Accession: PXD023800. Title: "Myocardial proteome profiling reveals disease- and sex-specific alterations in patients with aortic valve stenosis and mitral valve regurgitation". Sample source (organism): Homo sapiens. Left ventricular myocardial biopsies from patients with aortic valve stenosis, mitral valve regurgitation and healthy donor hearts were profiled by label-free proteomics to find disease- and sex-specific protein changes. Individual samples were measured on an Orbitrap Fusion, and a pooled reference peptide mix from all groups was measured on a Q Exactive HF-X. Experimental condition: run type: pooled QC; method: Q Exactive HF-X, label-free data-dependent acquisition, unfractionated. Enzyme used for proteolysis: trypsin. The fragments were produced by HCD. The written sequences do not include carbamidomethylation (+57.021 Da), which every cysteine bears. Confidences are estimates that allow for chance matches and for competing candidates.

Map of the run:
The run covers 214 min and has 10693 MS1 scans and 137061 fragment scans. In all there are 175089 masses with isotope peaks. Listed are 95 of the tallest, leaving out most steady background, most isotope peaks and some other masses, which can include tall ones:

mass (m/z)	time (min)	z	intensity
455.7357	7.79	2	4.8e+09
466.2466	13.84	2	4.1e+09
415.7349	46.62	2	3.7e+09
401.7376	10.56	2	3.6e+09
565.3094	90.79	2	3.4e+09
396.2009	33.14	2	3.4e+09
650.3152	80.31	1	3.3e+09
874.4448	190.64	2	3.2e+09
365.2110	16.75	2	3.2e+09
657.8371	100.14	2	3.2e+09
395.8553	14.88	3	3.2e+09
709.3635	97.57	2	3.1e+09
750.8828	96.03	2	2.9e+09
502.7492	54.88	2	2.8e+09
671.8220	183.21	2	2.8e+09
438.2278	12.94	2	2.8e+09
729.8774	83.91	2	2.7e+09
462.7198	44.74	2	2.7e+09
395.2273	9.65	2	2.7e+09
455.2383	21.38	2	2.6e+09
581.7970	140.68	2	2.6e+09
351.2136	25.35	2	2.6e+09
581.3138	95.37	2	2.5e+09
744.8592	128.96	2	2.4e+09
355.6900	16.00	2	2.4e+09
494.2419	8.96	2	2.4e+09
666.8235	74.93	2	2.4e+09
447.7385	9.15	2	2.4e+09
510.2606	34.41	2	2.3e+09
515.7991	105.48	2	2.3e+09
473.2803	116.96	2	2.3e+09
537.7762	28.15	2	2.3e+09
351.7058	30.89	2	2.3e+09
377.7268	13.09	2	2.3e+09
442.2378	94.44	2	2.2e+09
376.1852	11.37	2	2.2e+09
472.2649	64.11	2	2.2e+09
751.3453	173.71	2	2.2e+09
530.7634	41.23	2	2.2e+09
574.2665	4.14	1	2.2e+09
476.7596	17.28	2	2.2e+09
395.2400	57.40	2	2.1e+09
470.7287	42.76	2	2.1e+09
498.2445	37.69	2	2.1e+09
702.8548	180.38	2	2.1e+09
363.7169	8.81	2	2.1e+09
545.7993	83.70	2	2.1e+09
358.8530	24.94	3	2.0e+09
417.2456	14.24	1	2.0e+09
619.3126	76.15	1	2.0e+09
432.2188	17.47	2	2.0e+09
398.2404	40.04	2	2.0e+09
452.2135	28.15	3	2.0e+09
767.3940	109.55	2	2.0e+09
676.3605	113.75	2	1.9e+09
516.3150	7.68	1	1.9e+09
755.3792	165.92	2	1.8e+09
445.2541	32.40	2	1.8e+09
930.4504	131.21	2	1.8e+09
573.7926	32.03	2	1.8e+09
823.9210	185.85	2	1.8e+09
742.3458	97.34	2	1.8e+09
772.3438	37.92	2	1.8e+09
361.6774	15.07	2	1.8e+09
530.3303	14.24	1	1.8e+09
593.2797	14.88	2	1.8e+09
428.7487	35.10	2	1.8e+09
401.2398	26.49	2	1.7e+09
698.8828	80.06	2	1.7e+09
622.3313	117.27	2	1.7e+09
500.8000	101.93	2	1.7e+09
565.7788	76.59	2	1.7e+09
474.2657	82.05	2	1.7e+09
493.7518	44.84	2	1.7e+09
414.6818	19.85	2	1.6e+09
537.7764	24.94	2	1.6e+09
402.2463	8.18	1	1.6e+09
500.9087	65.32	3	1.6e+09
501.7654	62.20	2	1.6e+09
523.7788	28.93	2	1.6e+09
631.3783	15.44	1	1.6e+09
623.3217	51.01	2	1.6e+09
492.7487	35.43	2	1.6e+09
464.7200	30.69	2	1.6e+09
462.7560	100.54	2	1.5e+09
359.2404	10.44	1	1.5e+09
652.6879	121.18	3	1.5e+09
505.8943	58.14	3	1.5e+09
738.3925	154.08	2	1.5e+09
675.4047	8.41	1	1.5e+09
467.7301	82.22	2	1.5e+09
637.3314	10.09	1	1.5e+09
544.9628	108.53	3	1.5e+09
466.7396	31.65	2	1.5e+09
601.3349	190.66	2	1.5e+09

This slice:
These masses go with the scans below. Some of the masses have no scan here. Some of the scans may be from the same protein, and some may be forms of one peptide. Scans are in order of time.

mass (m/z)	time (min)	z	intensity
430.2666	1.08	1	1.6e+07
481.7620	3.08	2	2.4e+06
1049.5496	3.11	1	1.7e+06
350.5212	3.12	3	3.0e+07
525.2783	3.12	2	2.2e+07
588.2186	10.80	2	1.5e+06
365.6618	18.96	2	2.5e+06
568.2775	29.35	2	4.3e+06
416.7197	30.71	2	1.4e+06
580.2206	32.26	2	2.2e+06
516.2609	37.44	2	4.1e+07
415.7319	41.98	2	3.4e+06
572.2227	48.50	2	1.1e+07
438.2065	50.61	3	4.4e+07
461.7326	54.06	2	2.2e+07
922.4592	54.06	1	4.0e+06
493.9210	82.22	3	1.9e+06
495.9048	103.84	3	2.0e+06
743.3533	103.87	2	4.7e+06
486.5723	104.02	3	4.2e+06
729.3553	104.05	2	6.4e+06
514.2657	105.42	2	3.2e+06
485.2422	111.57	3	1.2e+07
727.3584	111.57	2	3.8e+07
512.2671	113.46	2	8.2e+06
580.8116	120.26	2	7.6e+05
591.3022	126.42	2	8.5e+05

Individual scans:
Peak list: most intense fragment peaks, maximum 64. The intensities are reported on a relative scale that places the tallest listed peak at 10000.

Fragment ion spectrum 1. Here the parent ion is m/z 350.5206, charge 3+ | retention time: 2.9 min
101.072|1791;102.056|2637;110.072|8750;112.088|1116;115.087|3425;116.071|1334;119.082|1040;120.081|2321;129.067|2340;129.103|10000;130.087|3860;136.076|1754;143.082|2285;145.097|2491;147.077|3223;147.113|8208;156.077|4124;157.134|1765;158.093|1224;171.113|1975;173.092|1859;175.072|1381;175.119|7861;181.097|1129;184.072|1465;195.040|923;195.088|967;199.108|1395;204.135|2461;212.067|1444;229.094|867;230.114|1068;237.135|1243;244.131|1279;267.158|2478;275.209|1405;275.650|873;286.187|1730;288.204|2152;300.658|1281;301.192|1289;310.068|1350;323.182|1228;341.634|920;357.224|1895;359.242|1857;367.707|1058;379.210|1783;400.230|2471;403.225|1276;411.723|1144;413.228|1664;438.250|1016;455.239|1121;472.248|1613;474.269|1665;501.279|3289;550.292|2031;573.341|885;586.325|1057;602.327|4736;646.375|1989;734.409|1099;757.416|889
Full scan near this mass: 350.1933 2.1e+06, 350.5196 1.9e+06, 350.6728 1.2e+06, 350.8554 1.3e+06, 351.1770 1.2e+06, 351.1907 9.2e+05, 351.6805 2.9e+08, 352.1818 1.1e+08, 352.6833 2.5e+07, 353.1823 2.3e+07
Marked peaks:
129.103 → y1-H2O
147.113 → y1
130.087 → y1-NH3
147.077 → a2
102.056 → Imm-E
646.375 → y5
101.072 → Imm-Q
379.210 → y6-NH3^2
275.209 → y2
175.072 → b2
438.250 → y7^2
757.416 → y6-NH3
Likeliest peptide: SSTQEEIKK, probability 99%
Source protein: Cofilin-2 (CFL2, Q9Y281)

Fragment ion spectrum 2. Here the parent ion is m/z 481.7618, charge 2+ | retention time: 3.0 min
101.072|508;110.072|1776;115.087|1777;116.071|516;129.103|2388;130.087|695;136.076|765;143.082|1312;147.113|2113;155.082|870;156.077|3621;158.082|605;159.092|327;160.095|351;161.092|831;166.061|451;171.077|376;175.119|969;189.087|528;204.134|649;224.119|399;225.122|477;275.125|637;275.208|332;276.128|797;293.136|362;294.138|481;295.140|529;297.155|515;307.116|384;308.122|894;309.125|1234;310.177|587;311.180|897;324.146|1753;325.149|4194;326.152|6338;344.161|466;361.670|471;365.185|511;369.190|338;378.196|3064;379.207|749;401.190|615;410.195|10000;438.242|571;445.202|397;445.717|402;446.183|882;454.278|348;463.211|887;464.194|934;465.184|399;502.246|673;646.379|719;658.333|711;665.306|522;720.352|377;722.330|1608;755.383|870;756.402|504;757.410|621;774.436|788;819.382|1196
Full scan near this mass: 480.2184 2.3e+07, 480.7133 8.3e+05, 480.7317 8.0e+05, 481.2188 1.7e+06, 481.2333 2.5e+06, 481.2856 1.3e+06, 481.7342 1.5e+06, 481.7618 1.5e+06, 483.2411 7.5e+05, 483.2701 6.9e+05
Against scan 1, this peptide measures about 87.03 Da lighter. Shared peaks include scan 1's y1, y2, y5 and y7^2.
Marked peaks:
129.103 → y1-H2O
147.113 → y1
161.092 → a2
774.436 → y6
379.207 → y6-NH3^2
646.379 → y5
130.087 → y1-NH3
757.410 → y6-NH3
438.242 → y7^2
189.087 → b2
101.072 → Imm-Q
171.077 → b2-H2O
275.208 → y2
Likeliest peptide: STQEEIKK, probability 90%
Source protein: Cofilin-2 (CFL2, Q9Y281)

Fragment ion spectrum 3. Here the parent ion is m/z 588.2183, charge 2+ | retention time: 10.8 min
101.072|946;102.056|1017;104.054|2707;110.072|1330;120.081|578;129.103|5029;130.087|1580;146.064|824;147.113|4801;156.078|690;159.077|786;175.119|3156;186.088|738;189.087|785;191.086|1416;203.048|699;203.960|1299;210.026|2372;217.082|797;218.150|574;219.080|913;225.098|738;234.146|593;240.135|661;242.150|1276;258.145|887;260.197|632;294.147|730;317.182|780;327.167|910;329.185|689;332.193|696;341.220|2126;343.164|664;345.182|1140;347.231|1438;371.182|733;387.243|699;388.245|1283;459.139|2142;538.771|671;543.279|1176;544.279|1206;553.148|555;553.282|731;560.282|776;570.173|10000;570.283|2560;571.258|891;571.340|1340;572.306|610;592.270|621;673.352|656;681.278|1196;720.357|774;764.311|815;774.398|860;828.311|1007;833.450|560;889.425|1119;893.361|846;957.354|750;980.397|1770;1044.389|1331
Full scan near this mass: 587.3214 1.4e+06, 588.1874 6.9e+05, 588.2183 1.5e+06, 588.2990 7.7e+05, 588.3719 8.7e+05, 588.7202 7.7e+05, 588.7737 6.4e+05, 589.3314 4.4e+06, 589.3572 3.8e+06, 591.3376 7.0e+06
Marked peaks:
129.103 → y1-H2O
147.113 → y1
104.054 → Imm-M
130.087 → y1-NH3
191.086 → a2
1044.389 → y8
681.278 → y5
102.056 → Imm-E
828.311 → y6
219.080 → b2
893.361 → y7-CH4SO
764.311 → y6-CH4SO
957.354 → y7
294.147 → y2
Likeliest peptide: MSEM[Oxidation]EEEM[Oxidation]K, probability 99%
Source protein: Protein phosphatase 1 regulatory subunit 12B (PPP1R12B, O60237)

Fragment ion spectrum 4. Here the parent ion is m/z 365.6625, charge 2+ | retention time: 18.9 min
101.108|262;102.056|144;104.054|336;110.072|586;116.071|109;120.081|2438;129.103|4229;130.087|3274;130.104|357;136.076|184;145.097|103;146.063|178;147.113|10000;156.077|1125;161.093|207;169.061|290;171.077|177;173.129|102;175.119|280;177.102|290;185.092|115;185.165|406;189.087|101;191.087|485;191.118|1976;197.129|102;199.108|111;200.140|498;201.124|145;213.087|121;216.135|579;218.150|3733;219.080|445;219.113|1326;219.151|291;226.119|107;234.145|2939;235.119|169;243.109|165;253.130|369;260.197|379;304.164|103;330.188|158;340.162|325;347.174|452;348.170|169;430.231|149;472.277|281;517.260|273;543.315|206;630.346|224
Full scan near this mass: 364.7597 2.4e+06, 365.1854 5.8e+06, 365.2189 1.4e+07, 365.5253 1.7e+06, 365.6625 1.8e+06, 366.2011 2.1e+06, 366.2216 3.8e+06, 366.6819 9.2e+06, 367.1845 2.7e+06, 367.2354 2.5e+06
Marked peaks:
120.081 → Imm-F
156.077 → y1
110.072 → Imm-H
253.130 → y2
340.162 → y3
169.061 → b2-H2O
235.119 → y2-H2O
102.056 → a1
Likeliest peptide: EGGFSPH, probability 25%
Source protein: Arginine-hydroxylase NDUFAF5, mitochondrial (NDUFAF5, Q5TEU4), if the peptide is right

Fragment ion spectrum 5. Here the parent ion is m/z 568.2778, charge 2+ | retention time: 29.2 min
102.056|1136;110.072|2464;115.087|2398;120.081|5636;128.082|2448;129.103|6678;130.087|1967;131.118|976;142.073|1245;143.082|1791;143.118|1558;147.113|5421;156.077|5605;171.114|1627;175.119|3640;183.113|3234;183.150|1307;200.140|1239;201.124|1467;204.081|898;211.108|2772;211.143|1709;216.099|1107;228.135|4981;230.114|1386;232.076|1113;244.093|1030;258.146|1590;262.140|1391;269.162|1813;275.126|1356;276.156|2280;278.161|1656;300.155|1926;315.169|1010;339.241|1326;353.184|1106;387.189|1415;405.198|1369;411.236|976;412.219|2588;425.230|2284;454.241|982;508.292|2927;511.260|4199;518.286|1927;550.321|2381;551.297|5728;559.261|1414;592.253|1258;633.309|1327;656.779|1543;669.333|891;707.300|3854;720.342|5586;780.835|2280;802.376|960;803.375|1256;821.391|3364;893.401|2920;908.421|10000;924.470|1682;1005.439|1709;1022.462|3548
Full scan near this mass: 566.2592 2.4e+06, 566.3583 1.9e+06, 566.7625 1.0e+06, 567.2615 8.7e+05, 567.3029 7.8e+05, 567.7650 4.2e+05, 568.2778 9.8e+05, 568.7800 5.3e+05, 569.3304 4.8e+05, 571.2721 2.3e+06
Marked peaks:
908.421 → y8
129.103 → y1-H2O
720.342 → y6
147.113 → y1
228.135 → b2
1022.462 → y9
821.391 → y7
211.108 → b2-NH3
276.156 → y2
130.087 → y1-NH3
518.286 → y4
1005.439 → y9-NH3
258.146 → y2-H2O
387.189 → y3-H2O
405.198 → y3
633.309 → y5
803.375 → y7-H2O
200.140 → a2
102.056 → Imm-E
315.169 → b3
Likeliest peptide: LNSTSDIEEK, probability 99%
Source protein: Protein phosphatase 1 regulatory subunit 12B (PPP1R12B, O60237)

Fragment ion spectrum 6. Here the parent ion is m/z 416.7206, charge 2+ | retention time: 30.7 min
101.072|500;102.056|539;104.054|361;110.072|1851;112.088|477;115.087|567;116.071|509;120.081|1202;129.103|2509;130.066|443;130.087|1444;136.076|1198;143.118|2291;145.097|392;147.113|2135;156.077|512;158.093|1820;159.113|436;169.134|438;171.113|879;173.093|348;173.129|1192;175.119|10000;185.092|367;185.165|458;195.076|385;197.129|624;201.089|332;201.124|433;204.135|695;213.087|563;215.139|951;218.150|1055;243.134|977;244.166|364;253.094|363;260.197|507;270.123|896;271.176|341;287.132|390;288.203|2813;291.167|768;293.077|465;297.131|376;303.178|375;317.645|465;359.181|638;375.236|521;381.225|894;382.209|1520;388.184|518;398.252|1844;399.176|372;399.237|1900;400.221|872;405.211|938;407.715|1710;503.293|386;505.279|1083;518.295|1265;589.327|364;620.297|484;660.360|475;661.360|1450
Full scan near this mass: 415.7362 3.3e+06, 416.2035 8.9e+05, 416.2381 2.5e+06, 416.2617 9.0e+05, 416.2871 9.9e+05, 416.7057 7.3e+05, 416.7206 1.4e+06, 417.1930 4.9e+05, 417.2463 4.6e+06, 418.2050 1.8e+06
Marked peaks:
129.103 → y1-H2O
147.113 → y1
407.715 → precursor-H2O^2
130.087 → y1-NH3
518.295 → y5
405.211 → y4
291.167 → y3
204.135 → y2
388.184 → y4-NH3
101.072 → a1
Likeliest peptide: QWLNSGK, probability 99%
Source protein: Protein phosphatase 1 regulatory subunit 12B (PPP1R12B, O60237)

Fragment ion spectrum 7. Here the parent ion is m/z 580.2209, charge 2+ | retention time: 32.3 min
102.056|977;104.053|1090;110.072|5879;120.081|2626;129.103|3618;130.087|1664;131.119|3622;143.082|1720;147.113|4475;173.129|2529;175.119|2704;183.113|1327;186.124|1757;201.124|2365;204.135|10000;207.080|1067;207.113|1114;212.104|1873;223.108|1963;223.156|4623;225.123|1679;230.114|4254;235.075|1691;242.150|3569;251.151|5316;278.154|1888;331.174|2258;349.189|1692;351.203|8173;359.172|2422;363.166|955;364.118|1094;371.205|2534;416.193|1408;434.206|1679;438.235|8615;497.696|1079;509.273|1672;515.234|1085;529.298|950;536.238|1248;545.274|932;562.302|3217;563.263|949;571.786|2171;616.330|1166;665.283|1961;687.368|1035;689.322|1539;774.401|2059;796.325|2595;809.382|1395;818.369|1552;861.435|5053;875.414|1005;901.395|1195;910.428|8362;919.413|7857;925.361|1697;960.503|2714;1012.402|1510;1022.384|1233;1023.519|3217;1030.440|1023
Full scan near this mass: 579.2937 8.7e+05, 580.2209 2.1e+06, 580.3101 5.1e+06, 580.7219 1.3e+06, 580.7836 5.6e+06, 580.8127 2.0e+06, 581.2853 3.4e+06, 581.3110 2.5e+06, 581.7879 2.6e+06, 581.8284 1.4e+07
Relative to scan 3, this peptide measures about 15.99 Da lighter. Shared peaks include that scan's y1. Shifted by that mass: that scan's y2 to 278.154, y5 to 665.283.
Marked peaks:
147.113 → y1
129.103 → y1-H2O
796.325 → y6
665.283 → y5
278.154 → y2
925.361 → y7
235.075 → b2
130.087 → y1-NH3
1012.402 → y8
536.238 → y4
364.118 → b3
104.053 → Imm-M
497.696 → y8-H2O^2
207.080 → a2
102.056 → Imm-E
Likeliest peptide: M[Oxidation]SEMEEEMK, probability 90%
Source protein: Protein phosphatase 1 regulatory subunit 12B (PPP1R12B, O60237)

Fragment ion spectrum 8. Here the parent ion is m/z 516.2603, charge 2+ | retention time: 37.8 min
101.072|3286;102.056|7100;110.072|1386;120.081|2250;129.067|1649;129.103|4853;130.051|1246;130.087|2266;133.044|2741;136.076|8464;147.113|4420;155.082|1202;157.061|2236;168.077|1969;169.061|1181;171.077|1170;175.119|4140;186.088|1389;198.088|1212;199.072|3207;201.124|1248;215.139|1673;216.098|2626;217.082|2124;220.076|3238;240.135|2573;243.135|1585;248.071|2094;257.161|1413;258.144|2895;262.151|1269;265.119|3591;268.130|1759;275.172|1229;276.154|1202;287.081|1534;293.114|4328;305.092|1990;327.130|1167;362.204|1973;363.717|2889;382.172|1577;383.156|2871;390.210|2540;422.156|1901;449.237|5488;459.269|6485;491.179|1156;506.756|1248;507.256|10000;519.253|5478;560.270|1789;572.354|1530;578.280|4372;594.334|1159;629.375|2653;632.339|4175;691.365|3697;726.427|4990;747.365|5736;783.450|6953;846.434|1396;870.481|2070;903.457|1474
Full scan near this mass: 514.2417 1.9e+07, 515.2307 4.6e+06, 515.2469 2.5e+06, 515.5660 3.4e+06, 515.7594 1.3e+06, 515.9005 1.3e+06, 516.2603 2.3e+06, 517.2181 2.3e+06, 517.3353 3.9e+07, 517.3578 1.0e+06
Marked peaks:
507.256 → precursor-H2O^2
102.056 → Imm-E
747.365 → y6
519.253 → y4
632.339 → y5
175.119 → y1
101.072 → a1
383.156 → b4-NH3
390.210 → y3
168.077 → b2-H2O
268.130 → b3-NH3
382.172 → b4-H2O
903.457 → y8
257.161 → a3
846.434 → y7
186.088 → b2
262.151 → y2
169.061 → b2-NH3
Likeliest peptide: QGVDLEQSR, probability 99%
Source protein: Protein phosphatase 1 regulatory subunit 12B (PPP1R12B, O60237)
Likely also present: CSGPGLGAGVR/2 at m/z 515.76, with b2 248.071, b3 305.092, y5 459.269, y6 572.354, y7 629.375, y8 726.427, y9 783.450, y10 870.481

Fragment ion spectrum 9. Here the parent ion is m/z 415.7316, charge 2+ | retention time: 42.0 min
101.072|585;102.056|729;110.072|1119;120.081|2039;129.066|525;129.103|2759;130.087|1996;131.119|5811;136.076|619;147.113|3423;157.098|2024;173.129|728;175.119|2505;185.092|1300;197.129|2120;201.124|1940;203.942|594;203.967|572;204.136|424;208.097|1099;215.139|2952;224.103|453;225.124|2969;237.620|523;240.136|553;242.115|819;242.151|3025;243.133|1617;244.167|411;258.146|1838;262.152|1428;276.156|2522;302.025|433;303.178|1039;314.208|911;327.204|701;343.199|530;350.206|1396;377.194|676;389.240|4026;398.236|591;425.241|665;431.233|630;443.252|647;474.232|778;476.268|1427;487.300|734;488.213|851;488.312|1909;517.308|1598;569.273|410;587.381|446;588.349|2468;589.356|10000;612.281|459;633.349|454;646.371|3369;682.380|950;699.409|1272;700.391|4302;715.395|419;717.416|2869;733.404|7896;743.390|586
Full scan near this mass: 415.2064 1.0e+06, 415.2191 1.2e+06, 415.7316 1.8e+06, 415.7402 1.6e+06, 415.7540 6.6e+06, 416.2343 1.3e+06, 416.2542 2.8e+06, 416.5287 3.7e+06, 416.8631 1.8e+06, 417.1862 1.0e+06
Marked peaks:
589.356 → y5
733.404 → y7
646.371 → y6
175.119 → y1
157.098 → a2
258.146 → SGL internal
476.268 → y4
185.092 → b2
242.115 → b3
377.194 → y3
240.136 → SGL-H2O internal
224.103 → b3-H2O
715.395 → y7-H2O
Likeliest peptide: PSGLVMAR, probability 99%
Source protein: Dual specificity mitogen-activated protein kinase kinase 1 (MAP2K1, Q02750)

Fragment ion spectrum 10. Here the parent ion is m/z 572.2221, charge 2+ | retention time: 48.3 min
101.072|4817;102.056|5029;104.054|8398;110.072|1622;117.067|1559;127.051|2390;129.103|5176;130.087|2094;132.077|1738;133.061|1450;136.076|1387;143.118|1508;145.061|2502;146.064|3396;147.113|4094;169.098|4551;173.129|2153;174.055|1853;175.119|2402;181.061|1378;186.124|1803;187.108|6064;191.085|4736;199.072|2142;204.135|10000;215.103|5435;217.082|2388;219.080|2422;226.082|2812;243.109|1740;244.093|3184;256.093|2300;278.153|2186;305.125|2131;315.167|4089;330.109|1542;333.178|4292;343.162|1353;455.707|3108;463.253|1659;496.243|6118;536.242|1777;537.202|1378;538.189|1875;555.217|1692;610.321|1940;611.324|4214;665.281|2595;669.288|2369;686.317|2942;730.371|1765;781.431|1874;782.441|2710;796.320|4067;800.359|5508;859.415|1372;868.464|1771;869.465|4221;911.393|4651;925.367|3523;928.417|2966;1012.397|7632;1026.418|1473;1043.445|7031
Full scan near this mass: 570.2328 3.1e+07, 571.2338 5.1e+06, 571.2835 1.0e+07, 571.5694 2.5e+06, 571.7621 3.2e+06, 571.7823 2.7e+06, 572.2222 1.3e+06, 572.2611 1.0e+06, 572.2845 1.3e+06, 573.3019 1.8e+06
Compared with scan 7, this peptide measures about 16.00 Da lighter. Recurring here: scan 7's y1, y2, y4, y5, y6, y7 and y8. Shifted by that mass: scan 7's b2 to 219.080.
Marked peaks:
104.054 → Imm-M
1012.397 → y8
129.103 → y1-H2O
102.056 → Imm-E
191.085 → a2
147.113 → y1
796.320 → y6
925.367 → y7
665.281 → y5
219.080 → b2
278.153 → y2
130.087 → y1-NH3
536.242 → y4
330.109 → b3-H2O
Likeliest peptide: MSEMEEEMK, probability 99%
Source protein: Protein phosphatase 1 regulatory subunit 12B (PPP1R12B, O60237)

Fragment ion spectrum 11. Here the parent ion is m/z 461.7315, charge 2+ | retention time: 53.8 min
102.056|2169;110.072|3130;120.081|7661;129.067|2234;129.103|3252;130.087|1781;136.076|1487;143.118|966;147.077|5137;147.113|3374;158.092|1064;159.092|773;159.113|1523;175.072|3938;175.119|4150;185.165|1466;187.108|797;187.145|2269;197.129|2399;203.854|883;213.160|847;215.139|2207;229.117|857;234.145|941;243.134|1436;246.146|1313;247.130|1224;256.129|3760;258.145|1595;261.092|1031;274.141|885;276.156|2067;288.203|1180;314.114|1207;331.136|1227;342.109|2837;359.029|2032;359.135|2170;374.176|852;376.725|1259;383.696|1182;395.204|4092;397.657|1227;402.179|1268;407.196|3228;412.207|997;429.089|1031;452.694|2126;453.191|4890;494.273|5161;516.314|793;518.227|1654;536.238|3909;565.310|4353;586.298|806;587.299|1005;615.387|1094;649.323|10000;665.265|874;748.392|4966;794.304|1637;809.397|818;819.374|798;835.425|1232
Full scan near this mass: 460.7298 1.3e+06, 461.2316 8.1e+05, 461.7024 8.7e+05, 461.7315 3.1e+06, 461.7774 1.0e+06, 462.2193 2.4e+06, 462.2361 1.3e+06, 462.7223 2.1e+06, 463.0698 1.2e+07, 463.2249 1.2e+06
Marked peaks:
649.323 → y5
147.077 → a2
748.392 → y6
175.072 → b2
536.238 → y4
256.129 → b3-H2O
147.113 → y1
129.103 → y1-H2O
407.196 → y3
102.056 → Imm-E
276.156 → y2
130.087 → y1-NH3
518.227 → y4-H2O
258.145 → y2-H2O
246.146 → a3
835.425 → y7
274.141 → b3
374.176 → LEM internal
Likeliest peptide: SSVLEMEK, probability 99%
Source protein: Protein phosphatase 1 regulatory subunit 12B (PPP1R12B, O60237)

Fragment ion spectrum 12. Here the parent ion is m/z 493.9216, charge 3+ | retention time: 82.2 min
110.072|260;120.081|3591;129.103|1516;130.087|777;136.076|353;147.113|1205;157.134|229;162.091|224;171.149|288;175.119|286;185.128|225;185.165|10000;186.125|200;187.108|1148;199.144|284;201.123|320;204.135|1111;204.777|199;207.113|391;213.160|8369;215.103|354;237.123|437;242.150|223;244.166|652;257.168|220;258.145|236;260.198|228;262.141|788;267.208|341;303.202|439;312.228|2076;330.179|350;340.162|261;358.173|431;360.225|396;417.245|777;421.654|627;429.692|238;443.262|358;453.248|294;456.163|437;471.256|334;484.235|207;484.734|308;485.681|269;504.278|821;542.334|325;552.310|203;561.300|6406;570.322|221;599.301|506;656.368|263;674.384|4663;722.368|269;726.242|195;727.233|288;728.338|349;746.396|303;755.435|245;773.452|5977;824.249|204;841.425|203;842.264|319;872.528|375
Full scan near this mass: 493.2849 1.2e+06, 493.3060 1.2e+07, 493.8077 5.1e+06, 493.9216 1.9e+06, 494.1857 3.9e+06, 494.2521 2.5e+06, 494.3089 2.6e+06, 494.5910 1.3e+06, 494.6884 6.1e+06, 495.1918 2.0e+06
Marked peaks:
120.081 → Imm-F
129.103 → y1-H2O
147.113 → y1
187.108 → y3^2
130.087 → y1-NH3
244.166 → y2
599.301 → y5
207.113 → a2
484.235 → y4-H2O
Likeliest peptide: FSSGLFNKPEEPK, probability 90%
Source protein: Protein phosphatase 1 regulatory subunit 12B (PPP1R12B, O60237)
Likely also present: LVVLGSGGVGK/2 at m/z 493.31, with y2 204.135, b2 213.160, y3 303.202, b3 312.228, y4 360.225, y5 417.245, y6 504.278, y7 561.300, y8 674.384, y9 773.452

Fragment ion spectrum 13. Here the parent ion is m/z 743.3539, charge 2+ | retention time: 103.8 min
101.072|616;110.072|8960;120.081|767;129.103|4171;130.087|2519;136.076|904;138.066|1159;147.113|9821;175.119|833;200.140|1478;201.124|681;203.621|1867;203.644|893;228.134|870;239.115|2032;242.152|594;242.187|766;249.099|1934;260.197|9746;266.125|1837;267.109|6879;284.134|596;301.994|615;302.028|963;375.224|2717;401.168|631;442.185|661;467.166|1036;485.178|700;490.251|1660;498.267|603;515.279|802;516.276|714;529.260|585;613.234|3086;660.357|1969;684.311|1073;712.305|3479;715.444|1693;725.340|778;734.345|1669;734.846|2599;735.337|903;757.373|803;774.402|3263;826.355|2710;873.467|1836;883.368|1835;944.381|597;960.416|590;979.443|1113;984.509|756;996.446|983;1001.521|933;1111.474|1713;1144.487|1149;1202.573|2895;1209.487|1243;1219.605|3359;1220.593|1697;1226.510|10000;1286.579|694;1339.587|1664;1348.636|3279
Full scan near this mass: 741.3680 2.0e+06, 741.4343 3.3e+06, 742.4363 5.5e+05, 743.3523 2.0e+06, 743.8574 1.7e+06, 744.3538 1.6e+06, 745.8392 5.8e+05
Marked peaks:
1226.510 → b10
147.113 → y1
260.197 → y2
110.072 → Imm-H
267.109 → b2
129.103 → y1-H2O
712.305 → b5
1219.605 → y10
1348.636 → y11
774.402 → y7
613.234 → b4
1202.573 → y10-NH3
375.224 → y3
826.355 → b6
734.846 → precursor-NH3^2
130.087 → y1-NH3
239.115 → a2
660.357 → y6
249.099 → b2-H2O
873.467 → y8
883.368 → b7
1111.474 → b9
734.345 → precursor-H2O^2
1339.587 → b11
490.251 → y4
200.140 → QV-CO internal
1209.487 → b10-NH3
684.311 → a5
467.166 → b3-H2O
996.446 → b8
1001.521 → y9
228.134 → QV internal
757.373 → y7-NH3
242.187 → y2-H2O
984.509 → y9-NH3
485.178 → b3
442.185 → b7^2
401.168 → GLDD internal
101.072 → Imm-Q
Likeliest peptide: HEW[Dioxidation]QVNGLDDIK, probability 90%
Source protein: Cofilin-2 (CFL2, Q9Y281)

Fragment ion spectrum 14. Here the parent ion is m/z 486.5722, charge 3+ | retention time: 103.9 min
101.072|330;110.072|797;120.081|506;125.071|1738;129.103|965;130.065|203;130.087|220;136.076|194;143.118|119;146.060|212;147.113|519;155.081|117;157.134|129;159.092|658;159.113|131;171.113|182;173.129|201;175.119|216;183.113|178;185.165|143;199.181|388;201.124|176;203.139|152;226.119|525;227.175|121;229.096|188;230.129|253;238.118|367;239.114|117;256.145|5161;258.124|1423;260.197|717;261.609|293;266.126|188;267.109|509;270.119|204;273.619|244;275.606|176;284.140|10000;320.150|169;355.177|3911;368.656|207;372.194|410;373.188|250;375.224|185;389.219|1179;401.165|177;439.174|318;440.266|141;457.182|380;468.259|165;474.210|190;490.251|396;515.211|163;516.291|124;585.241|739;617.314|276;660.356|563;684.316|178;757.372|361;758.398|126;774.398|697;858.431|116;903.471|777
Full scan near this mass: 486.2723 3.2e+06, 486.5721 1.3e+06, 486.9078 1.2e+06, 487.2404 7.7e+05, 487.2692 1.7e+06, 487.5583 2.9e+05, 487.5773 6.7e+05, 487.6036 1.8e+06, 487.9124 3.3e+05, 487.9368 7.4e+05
Against scan 13, this peptide measures about 28.00 Da lighter. The peaks in common include that scan's b2, y1, y2, y3, y4, y6 and y7. Shifted by that mass: that scan's b3 to 457.182, b4 to 585.241, b5 to 684.316.
Marked peaks:
129.103 → y1-H2O
110.072 → Imm-H
585.241 → b4
260.197 → y2
774.398 → y7
159.092 → Imm-W
660.356 → y6
147.113 → y1
267.109 → b2
490.251 → y4
457.182 → b3
757.372 → y7-NH3
101.072 → Imm-Q
439.174 → b3-H2O
130.087 → y1-NH3
229.096 → b3^2
375.224 → y3
684.316 → b5
239.114 → a2
Likeliest peptide: HEW[Trp->Kynurenin]QVNGLDDIK, probability 90%
Source protein: Cofilin-2 (CFL2, Q9Y281)

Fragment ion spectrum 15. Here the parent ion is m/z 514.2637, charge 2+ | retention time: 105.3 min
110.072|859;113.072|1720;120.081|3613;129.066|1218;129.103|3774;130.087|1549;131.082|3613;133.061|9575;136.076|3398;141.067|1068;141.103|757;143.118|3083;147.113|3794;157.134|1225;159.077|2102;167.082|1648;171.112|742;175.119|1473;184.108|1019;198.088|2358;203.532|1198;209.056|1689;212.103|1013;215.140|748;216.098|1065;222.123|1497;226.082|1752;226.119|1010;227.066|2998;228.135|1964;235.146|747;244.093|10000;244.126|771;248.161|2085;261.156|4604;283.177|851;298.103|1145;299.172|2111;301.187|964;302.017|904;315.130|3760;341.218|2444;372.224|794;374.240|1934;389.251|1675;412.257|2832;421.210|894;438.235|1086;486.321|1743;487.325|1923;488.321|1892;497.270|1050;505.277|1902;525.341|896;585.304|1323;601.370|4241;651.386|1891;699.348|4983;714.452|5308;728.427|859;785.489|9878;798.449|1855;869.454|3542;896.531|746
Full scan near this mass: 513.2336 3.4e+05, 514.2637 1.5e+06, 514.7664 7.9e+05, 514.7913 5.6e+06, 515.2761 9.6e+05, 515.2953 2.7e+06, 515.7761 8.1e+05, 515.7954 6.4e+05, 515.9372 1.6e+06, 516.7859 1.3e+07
Marked peaks:
699.348 → y5
147.113 → y1
129.103 → y1-H2O
120.081 → Imm-F
131.082 → a2
869.454 → y7
198.088 → b3-H2O
159.077 → b2
248.161 → y2
130.087 → y1-NH3
585.304 → y4
438.235 → y3
141.067 → b2-H2O
216.098 → b3
421.210 → y3-NH3
Likeliest peptide: GTGINFW[Trp->Kynurenin]TK, probability 90%
Source protein: Protein phosphatase 1 regulatory subunit 12B (PPP1R12B, O60237)

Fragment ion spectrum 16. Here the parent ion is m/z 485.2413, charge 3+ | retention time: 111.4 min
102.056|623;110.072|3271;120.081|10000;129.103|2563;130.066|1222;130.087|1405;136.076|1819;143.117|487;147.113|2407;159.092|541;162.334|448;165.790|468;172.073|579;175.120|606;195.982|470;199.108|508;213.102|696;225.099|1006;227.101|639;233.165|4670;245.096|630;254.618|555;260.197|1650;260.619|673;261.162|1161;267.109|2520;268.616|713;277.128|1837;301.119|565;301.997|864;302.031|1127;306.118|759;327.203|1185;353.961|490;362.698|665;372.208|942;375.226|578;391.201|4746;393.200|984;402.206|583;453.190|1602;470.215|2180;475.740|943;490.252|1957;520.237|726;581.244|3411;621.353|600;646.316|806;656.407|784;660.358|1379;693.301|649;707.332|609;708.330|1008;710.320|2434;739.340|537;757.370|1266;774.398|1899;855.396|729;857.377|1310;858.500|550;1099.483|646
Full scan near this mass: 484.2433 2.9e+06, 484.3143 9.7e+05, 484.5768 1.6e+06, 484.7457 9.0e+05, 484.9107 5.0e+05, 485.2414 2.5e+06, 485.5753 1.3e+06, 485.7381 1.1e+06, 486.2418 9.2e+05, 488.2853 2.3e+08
Compared with scan 14, this peptide measures about 3.99 Da lighter. Recurring here: scan 14's b2, y1, y2, y3, y4, y6 and y7. Moved by the same mass, divided by the ion's charge: that scan's b3 to 453.190, b3^2 to 227.101, b4 to 581.244.
Marked peaks:
581.244 → b4
110.072 → Imm-H
129.103 → y1-H2O
267.109 → b2
147.113 → y1
490.252 → y4
774.398 → y7
260.197 → y2
453.190 → b3
130.087 → y1-NH3
660.358 → y6
757.370 → y7-NH3
227.101 → b3^2
102.056 → Imm-E
375.226 → y3
159.092 → Imm-W
Likeliest peptide: HEWQVNGLDDIK, probability 99%
Source protein: Cofilin-2 (CFL2, Q9Y281)

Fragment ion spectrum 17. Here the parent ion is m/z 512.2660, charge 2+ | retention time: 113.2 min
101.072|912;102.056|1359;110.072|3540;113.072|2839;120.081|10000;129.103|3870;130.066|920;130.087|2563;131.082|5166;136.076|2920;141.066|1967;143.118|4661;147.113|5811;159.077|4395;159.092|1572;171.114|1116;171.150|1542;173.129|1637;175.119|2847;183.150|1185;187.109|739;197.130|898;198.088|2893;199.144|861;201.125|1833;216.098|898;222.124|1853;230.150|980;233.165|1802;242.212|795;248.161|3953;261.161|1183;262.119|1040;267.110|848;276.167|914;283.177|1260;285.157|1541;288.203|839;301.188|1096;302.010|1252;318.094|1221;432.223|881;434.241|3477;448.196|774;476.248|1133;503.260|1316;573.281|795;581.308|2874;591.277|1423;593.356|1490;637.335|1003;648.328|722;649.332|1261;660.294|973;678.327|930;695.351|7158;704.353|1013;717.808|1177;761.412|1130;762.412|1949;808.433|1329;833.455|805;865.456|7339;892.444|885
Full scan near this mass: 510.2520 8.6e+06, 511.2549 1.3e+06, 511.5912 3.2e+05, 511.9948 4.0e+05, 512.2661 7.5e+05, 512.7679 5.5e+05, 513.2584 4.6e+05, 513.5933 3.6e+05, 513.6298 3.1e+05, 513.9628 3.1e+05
Against scan 15, this peptide measures about 4.00 Da lighter. Shared peaks include that scan's b2, b3, y1 and y2. Shifted by that mass: scan 15's y3 to 434.241, y4 to 581.308, y5 to 695.351, y7 to 865.456.
Marked peaks:
120.081 → Imm-F
865.456 → y7
695.351 → y5
147.113 → y1
131.082 → a2
143.118 → GI-CO internal
159.077 → b2
248.161 → y2
129.103 → y1-H2O
434.241 → y3
198.088 → b3-H2O
581.308 → y4
130.087 → y1-NH3
141.066 → b2-H2O
159.092 → Imm-W
285.157 → GIN internal
808.433 → y6
503.260 → precursor-H2O^2
171.114 → GI internal
262.119 → NF internal
230.150 → y2-H2O
678.327 → y5-NH3
216.098 → b3
432.223 → GINF internal
448.196 → NFW internal
Likeliest peptide: GTGINFWTK, probability 99%
Source protein: Protein phosphatase 1 regulatory subunit 12B (PPP1R12B, O60237)

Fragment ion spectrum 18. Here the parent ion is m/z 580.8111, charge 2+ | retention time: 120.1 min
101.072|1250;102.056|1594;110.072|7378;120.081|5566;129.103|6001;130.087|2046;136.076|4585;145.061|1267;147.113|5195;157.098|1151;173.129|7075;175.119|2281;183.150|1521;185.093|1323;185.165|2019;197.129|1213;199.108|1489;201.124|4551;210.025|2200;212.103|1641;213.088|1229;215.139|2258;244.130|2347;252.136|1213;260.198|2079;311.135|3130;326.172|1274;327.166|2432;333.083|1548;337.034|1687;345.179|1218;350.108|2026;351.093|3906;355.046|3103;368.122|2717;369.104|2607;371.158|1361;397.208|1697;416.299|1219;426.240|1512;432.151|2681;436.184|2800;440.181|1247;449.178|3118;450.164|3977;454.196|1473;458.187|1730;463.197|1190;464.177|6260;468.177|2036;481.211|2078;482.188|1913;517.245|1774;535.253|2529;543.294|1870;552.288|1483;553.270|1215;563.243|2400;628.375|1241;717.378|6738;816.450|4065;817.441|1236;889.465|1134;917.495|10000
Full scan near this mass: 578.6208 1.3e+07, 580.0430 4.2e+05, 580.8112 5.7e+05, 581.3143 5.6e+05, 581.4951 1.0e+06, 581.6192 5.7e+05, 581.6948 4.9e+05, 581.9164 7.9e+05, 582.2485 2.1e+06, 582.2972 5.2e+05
Marked peaks:
917.495 → y8
717.378 → y6
129.103 → y1-H2O
147.113 → y1
816.450 → y7
327.166 → b4-H2O
244.130 → b3
260.198 → y2
130.087 → y1-NH3
458.187 → VNDE internal
102.056 → Imm-E
426.240 → b5-H2O
145.061 → b2
345.179 → b4
Likeliest peptide: SGVTVNDEVIK, probability 99%
Source protein: Cofilin-2 (CFL2, Q9Y281)

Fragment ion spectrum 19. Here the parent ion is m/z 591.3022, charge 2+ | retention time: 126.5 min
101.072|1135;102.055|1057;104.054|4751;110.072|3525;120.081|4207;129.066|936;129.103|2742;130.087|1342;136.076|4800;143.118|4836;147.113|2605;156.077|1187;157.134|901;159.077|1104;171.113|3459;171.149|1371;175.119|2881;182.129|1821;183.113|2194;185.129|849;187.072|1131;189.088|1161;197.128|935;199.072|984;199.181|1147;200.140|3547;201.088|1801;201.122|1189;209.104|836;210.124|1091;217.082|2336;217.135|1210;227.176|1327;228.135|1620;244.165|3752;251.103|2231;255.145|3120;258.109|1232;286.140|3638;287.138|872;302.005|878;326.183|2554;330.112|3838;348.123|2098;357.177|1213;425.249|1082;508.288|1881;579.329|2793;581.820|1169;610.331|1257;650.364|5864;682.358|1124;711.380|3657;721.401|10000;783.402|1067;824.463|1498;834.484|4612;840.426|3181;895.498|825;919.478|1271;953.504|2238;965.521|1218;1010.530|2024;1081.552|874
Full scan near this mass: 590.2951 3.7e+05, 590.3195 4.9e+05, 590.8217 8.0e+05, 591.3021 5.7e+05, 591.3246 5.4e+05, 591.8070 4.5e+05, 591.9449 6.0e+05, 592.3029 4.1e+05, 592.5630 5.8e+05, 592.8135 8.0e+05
Marked peaks:
721.401 → y7
650.364 → y6
136.076 → Imm-Y
104.054 → Imm-M
834.484 → y8
330.112 → b3-H2O
175.119 → y1
579.329 → y5
217.082 → b2
348.123 → b3
508.288 → y4
965.521 → y9
189.088 → a2
199.072 → b2-H2O
Likeliest peptide: DTMLAAAAVYR, probability 99%
Source protein: Arginine-hydroxylase NDUFAF5, mitochondrial (NDUFAF5, Q5TEU4)
Likely also present: QVIGTGSFFPK/2 at m/z 590.82, with y1 147.113, b2 228.135, y2 244.165, y6 682.358, y7 783.402, y8 840.426, y9 953.504

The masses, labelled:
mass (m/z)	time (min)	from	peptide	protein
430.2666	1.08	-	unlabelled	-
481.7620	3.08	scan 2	STQEEIKK	CFL2
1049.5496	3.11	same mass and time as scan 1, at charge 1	SSTQEEIKK	CFL2
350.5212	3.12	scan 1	SSTQEEIKK	CFL2
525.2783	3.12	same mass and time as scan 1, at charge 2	SSTQEEIKK	CFL2
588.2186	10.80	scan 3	MSEM[Oxidation]EEEM[Oxidation]K	PPP1R12B
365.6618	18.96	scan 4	EGGFSPH (only a guess)	NDUFAF5, if the peptide is right
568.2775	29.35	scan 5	LNSTSDIEEK	PPP1R12B
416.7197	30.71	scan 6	QWLNSGK	PPP1R12B
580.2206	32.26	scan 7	M[Oxidation]SEMEEEMK	PPP1R12B
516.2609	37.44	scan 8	QGVDLEQSR	PPP1R12B
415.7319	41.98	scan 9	PSGLVMAR	MAP2K1
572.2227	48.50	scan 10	MSEMEEEMK	PPP1R12B
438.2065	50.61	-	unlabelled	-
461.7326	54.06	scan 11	SSVLEMEK	PPP1R12B
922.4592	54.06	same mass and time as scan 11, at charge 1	SSVLEMEK	PPP1R12B
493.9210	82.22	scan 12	FSSGLFNKPEEPK	PPP1R12B
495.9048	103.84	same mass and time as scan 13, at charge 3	HEW[Dioxidation]QVNGLDDIK	CFL2
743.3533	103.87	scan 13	HEW[Dioxidation]QVNGLDDIK	CFL2
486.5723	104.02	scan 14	HEW[Trp->Kynurenin]QVNGLDDIK	CFL2
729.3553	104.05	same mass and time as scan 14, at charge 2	HEW[Trp->Kynurenin]QVNGLDDIK	CFL2
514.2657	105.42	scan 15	GTGINFW[Trp->Kynurenin]TK	PPP1R12B
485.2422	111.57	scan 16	HEWQVNGLDDIK	CFL2
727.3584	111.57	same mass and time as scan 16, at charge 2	HEWQVNGLDDIK	CFL2
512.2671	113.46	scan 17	GTGINFWTK	PPP1R12B
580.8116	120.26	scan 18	SGVTVNDEVIK	CFL2
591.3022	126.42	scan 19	DTMLAAAAVYR	NDUFAF5

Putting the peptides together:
- Scans 1, 2, 13, 14, 16 and 18: 4 peptides of Cofilin-2 (CFL2, Q9Y281). These scans cover residues 3-13, 23-31 and 133-144 of its 166 residues.
- Scans 3, 5, 6, 7, 8, 10, 11, 12, 15 and 17: 7 peptides of Protein phosphatase 1 regulatory subunit 12B (PPP1R12B, O60237). These scans cover residues 180-188, 201-207, 419-431, 502-511, 807-815, 929-936 and 946-954 of its 982 residues.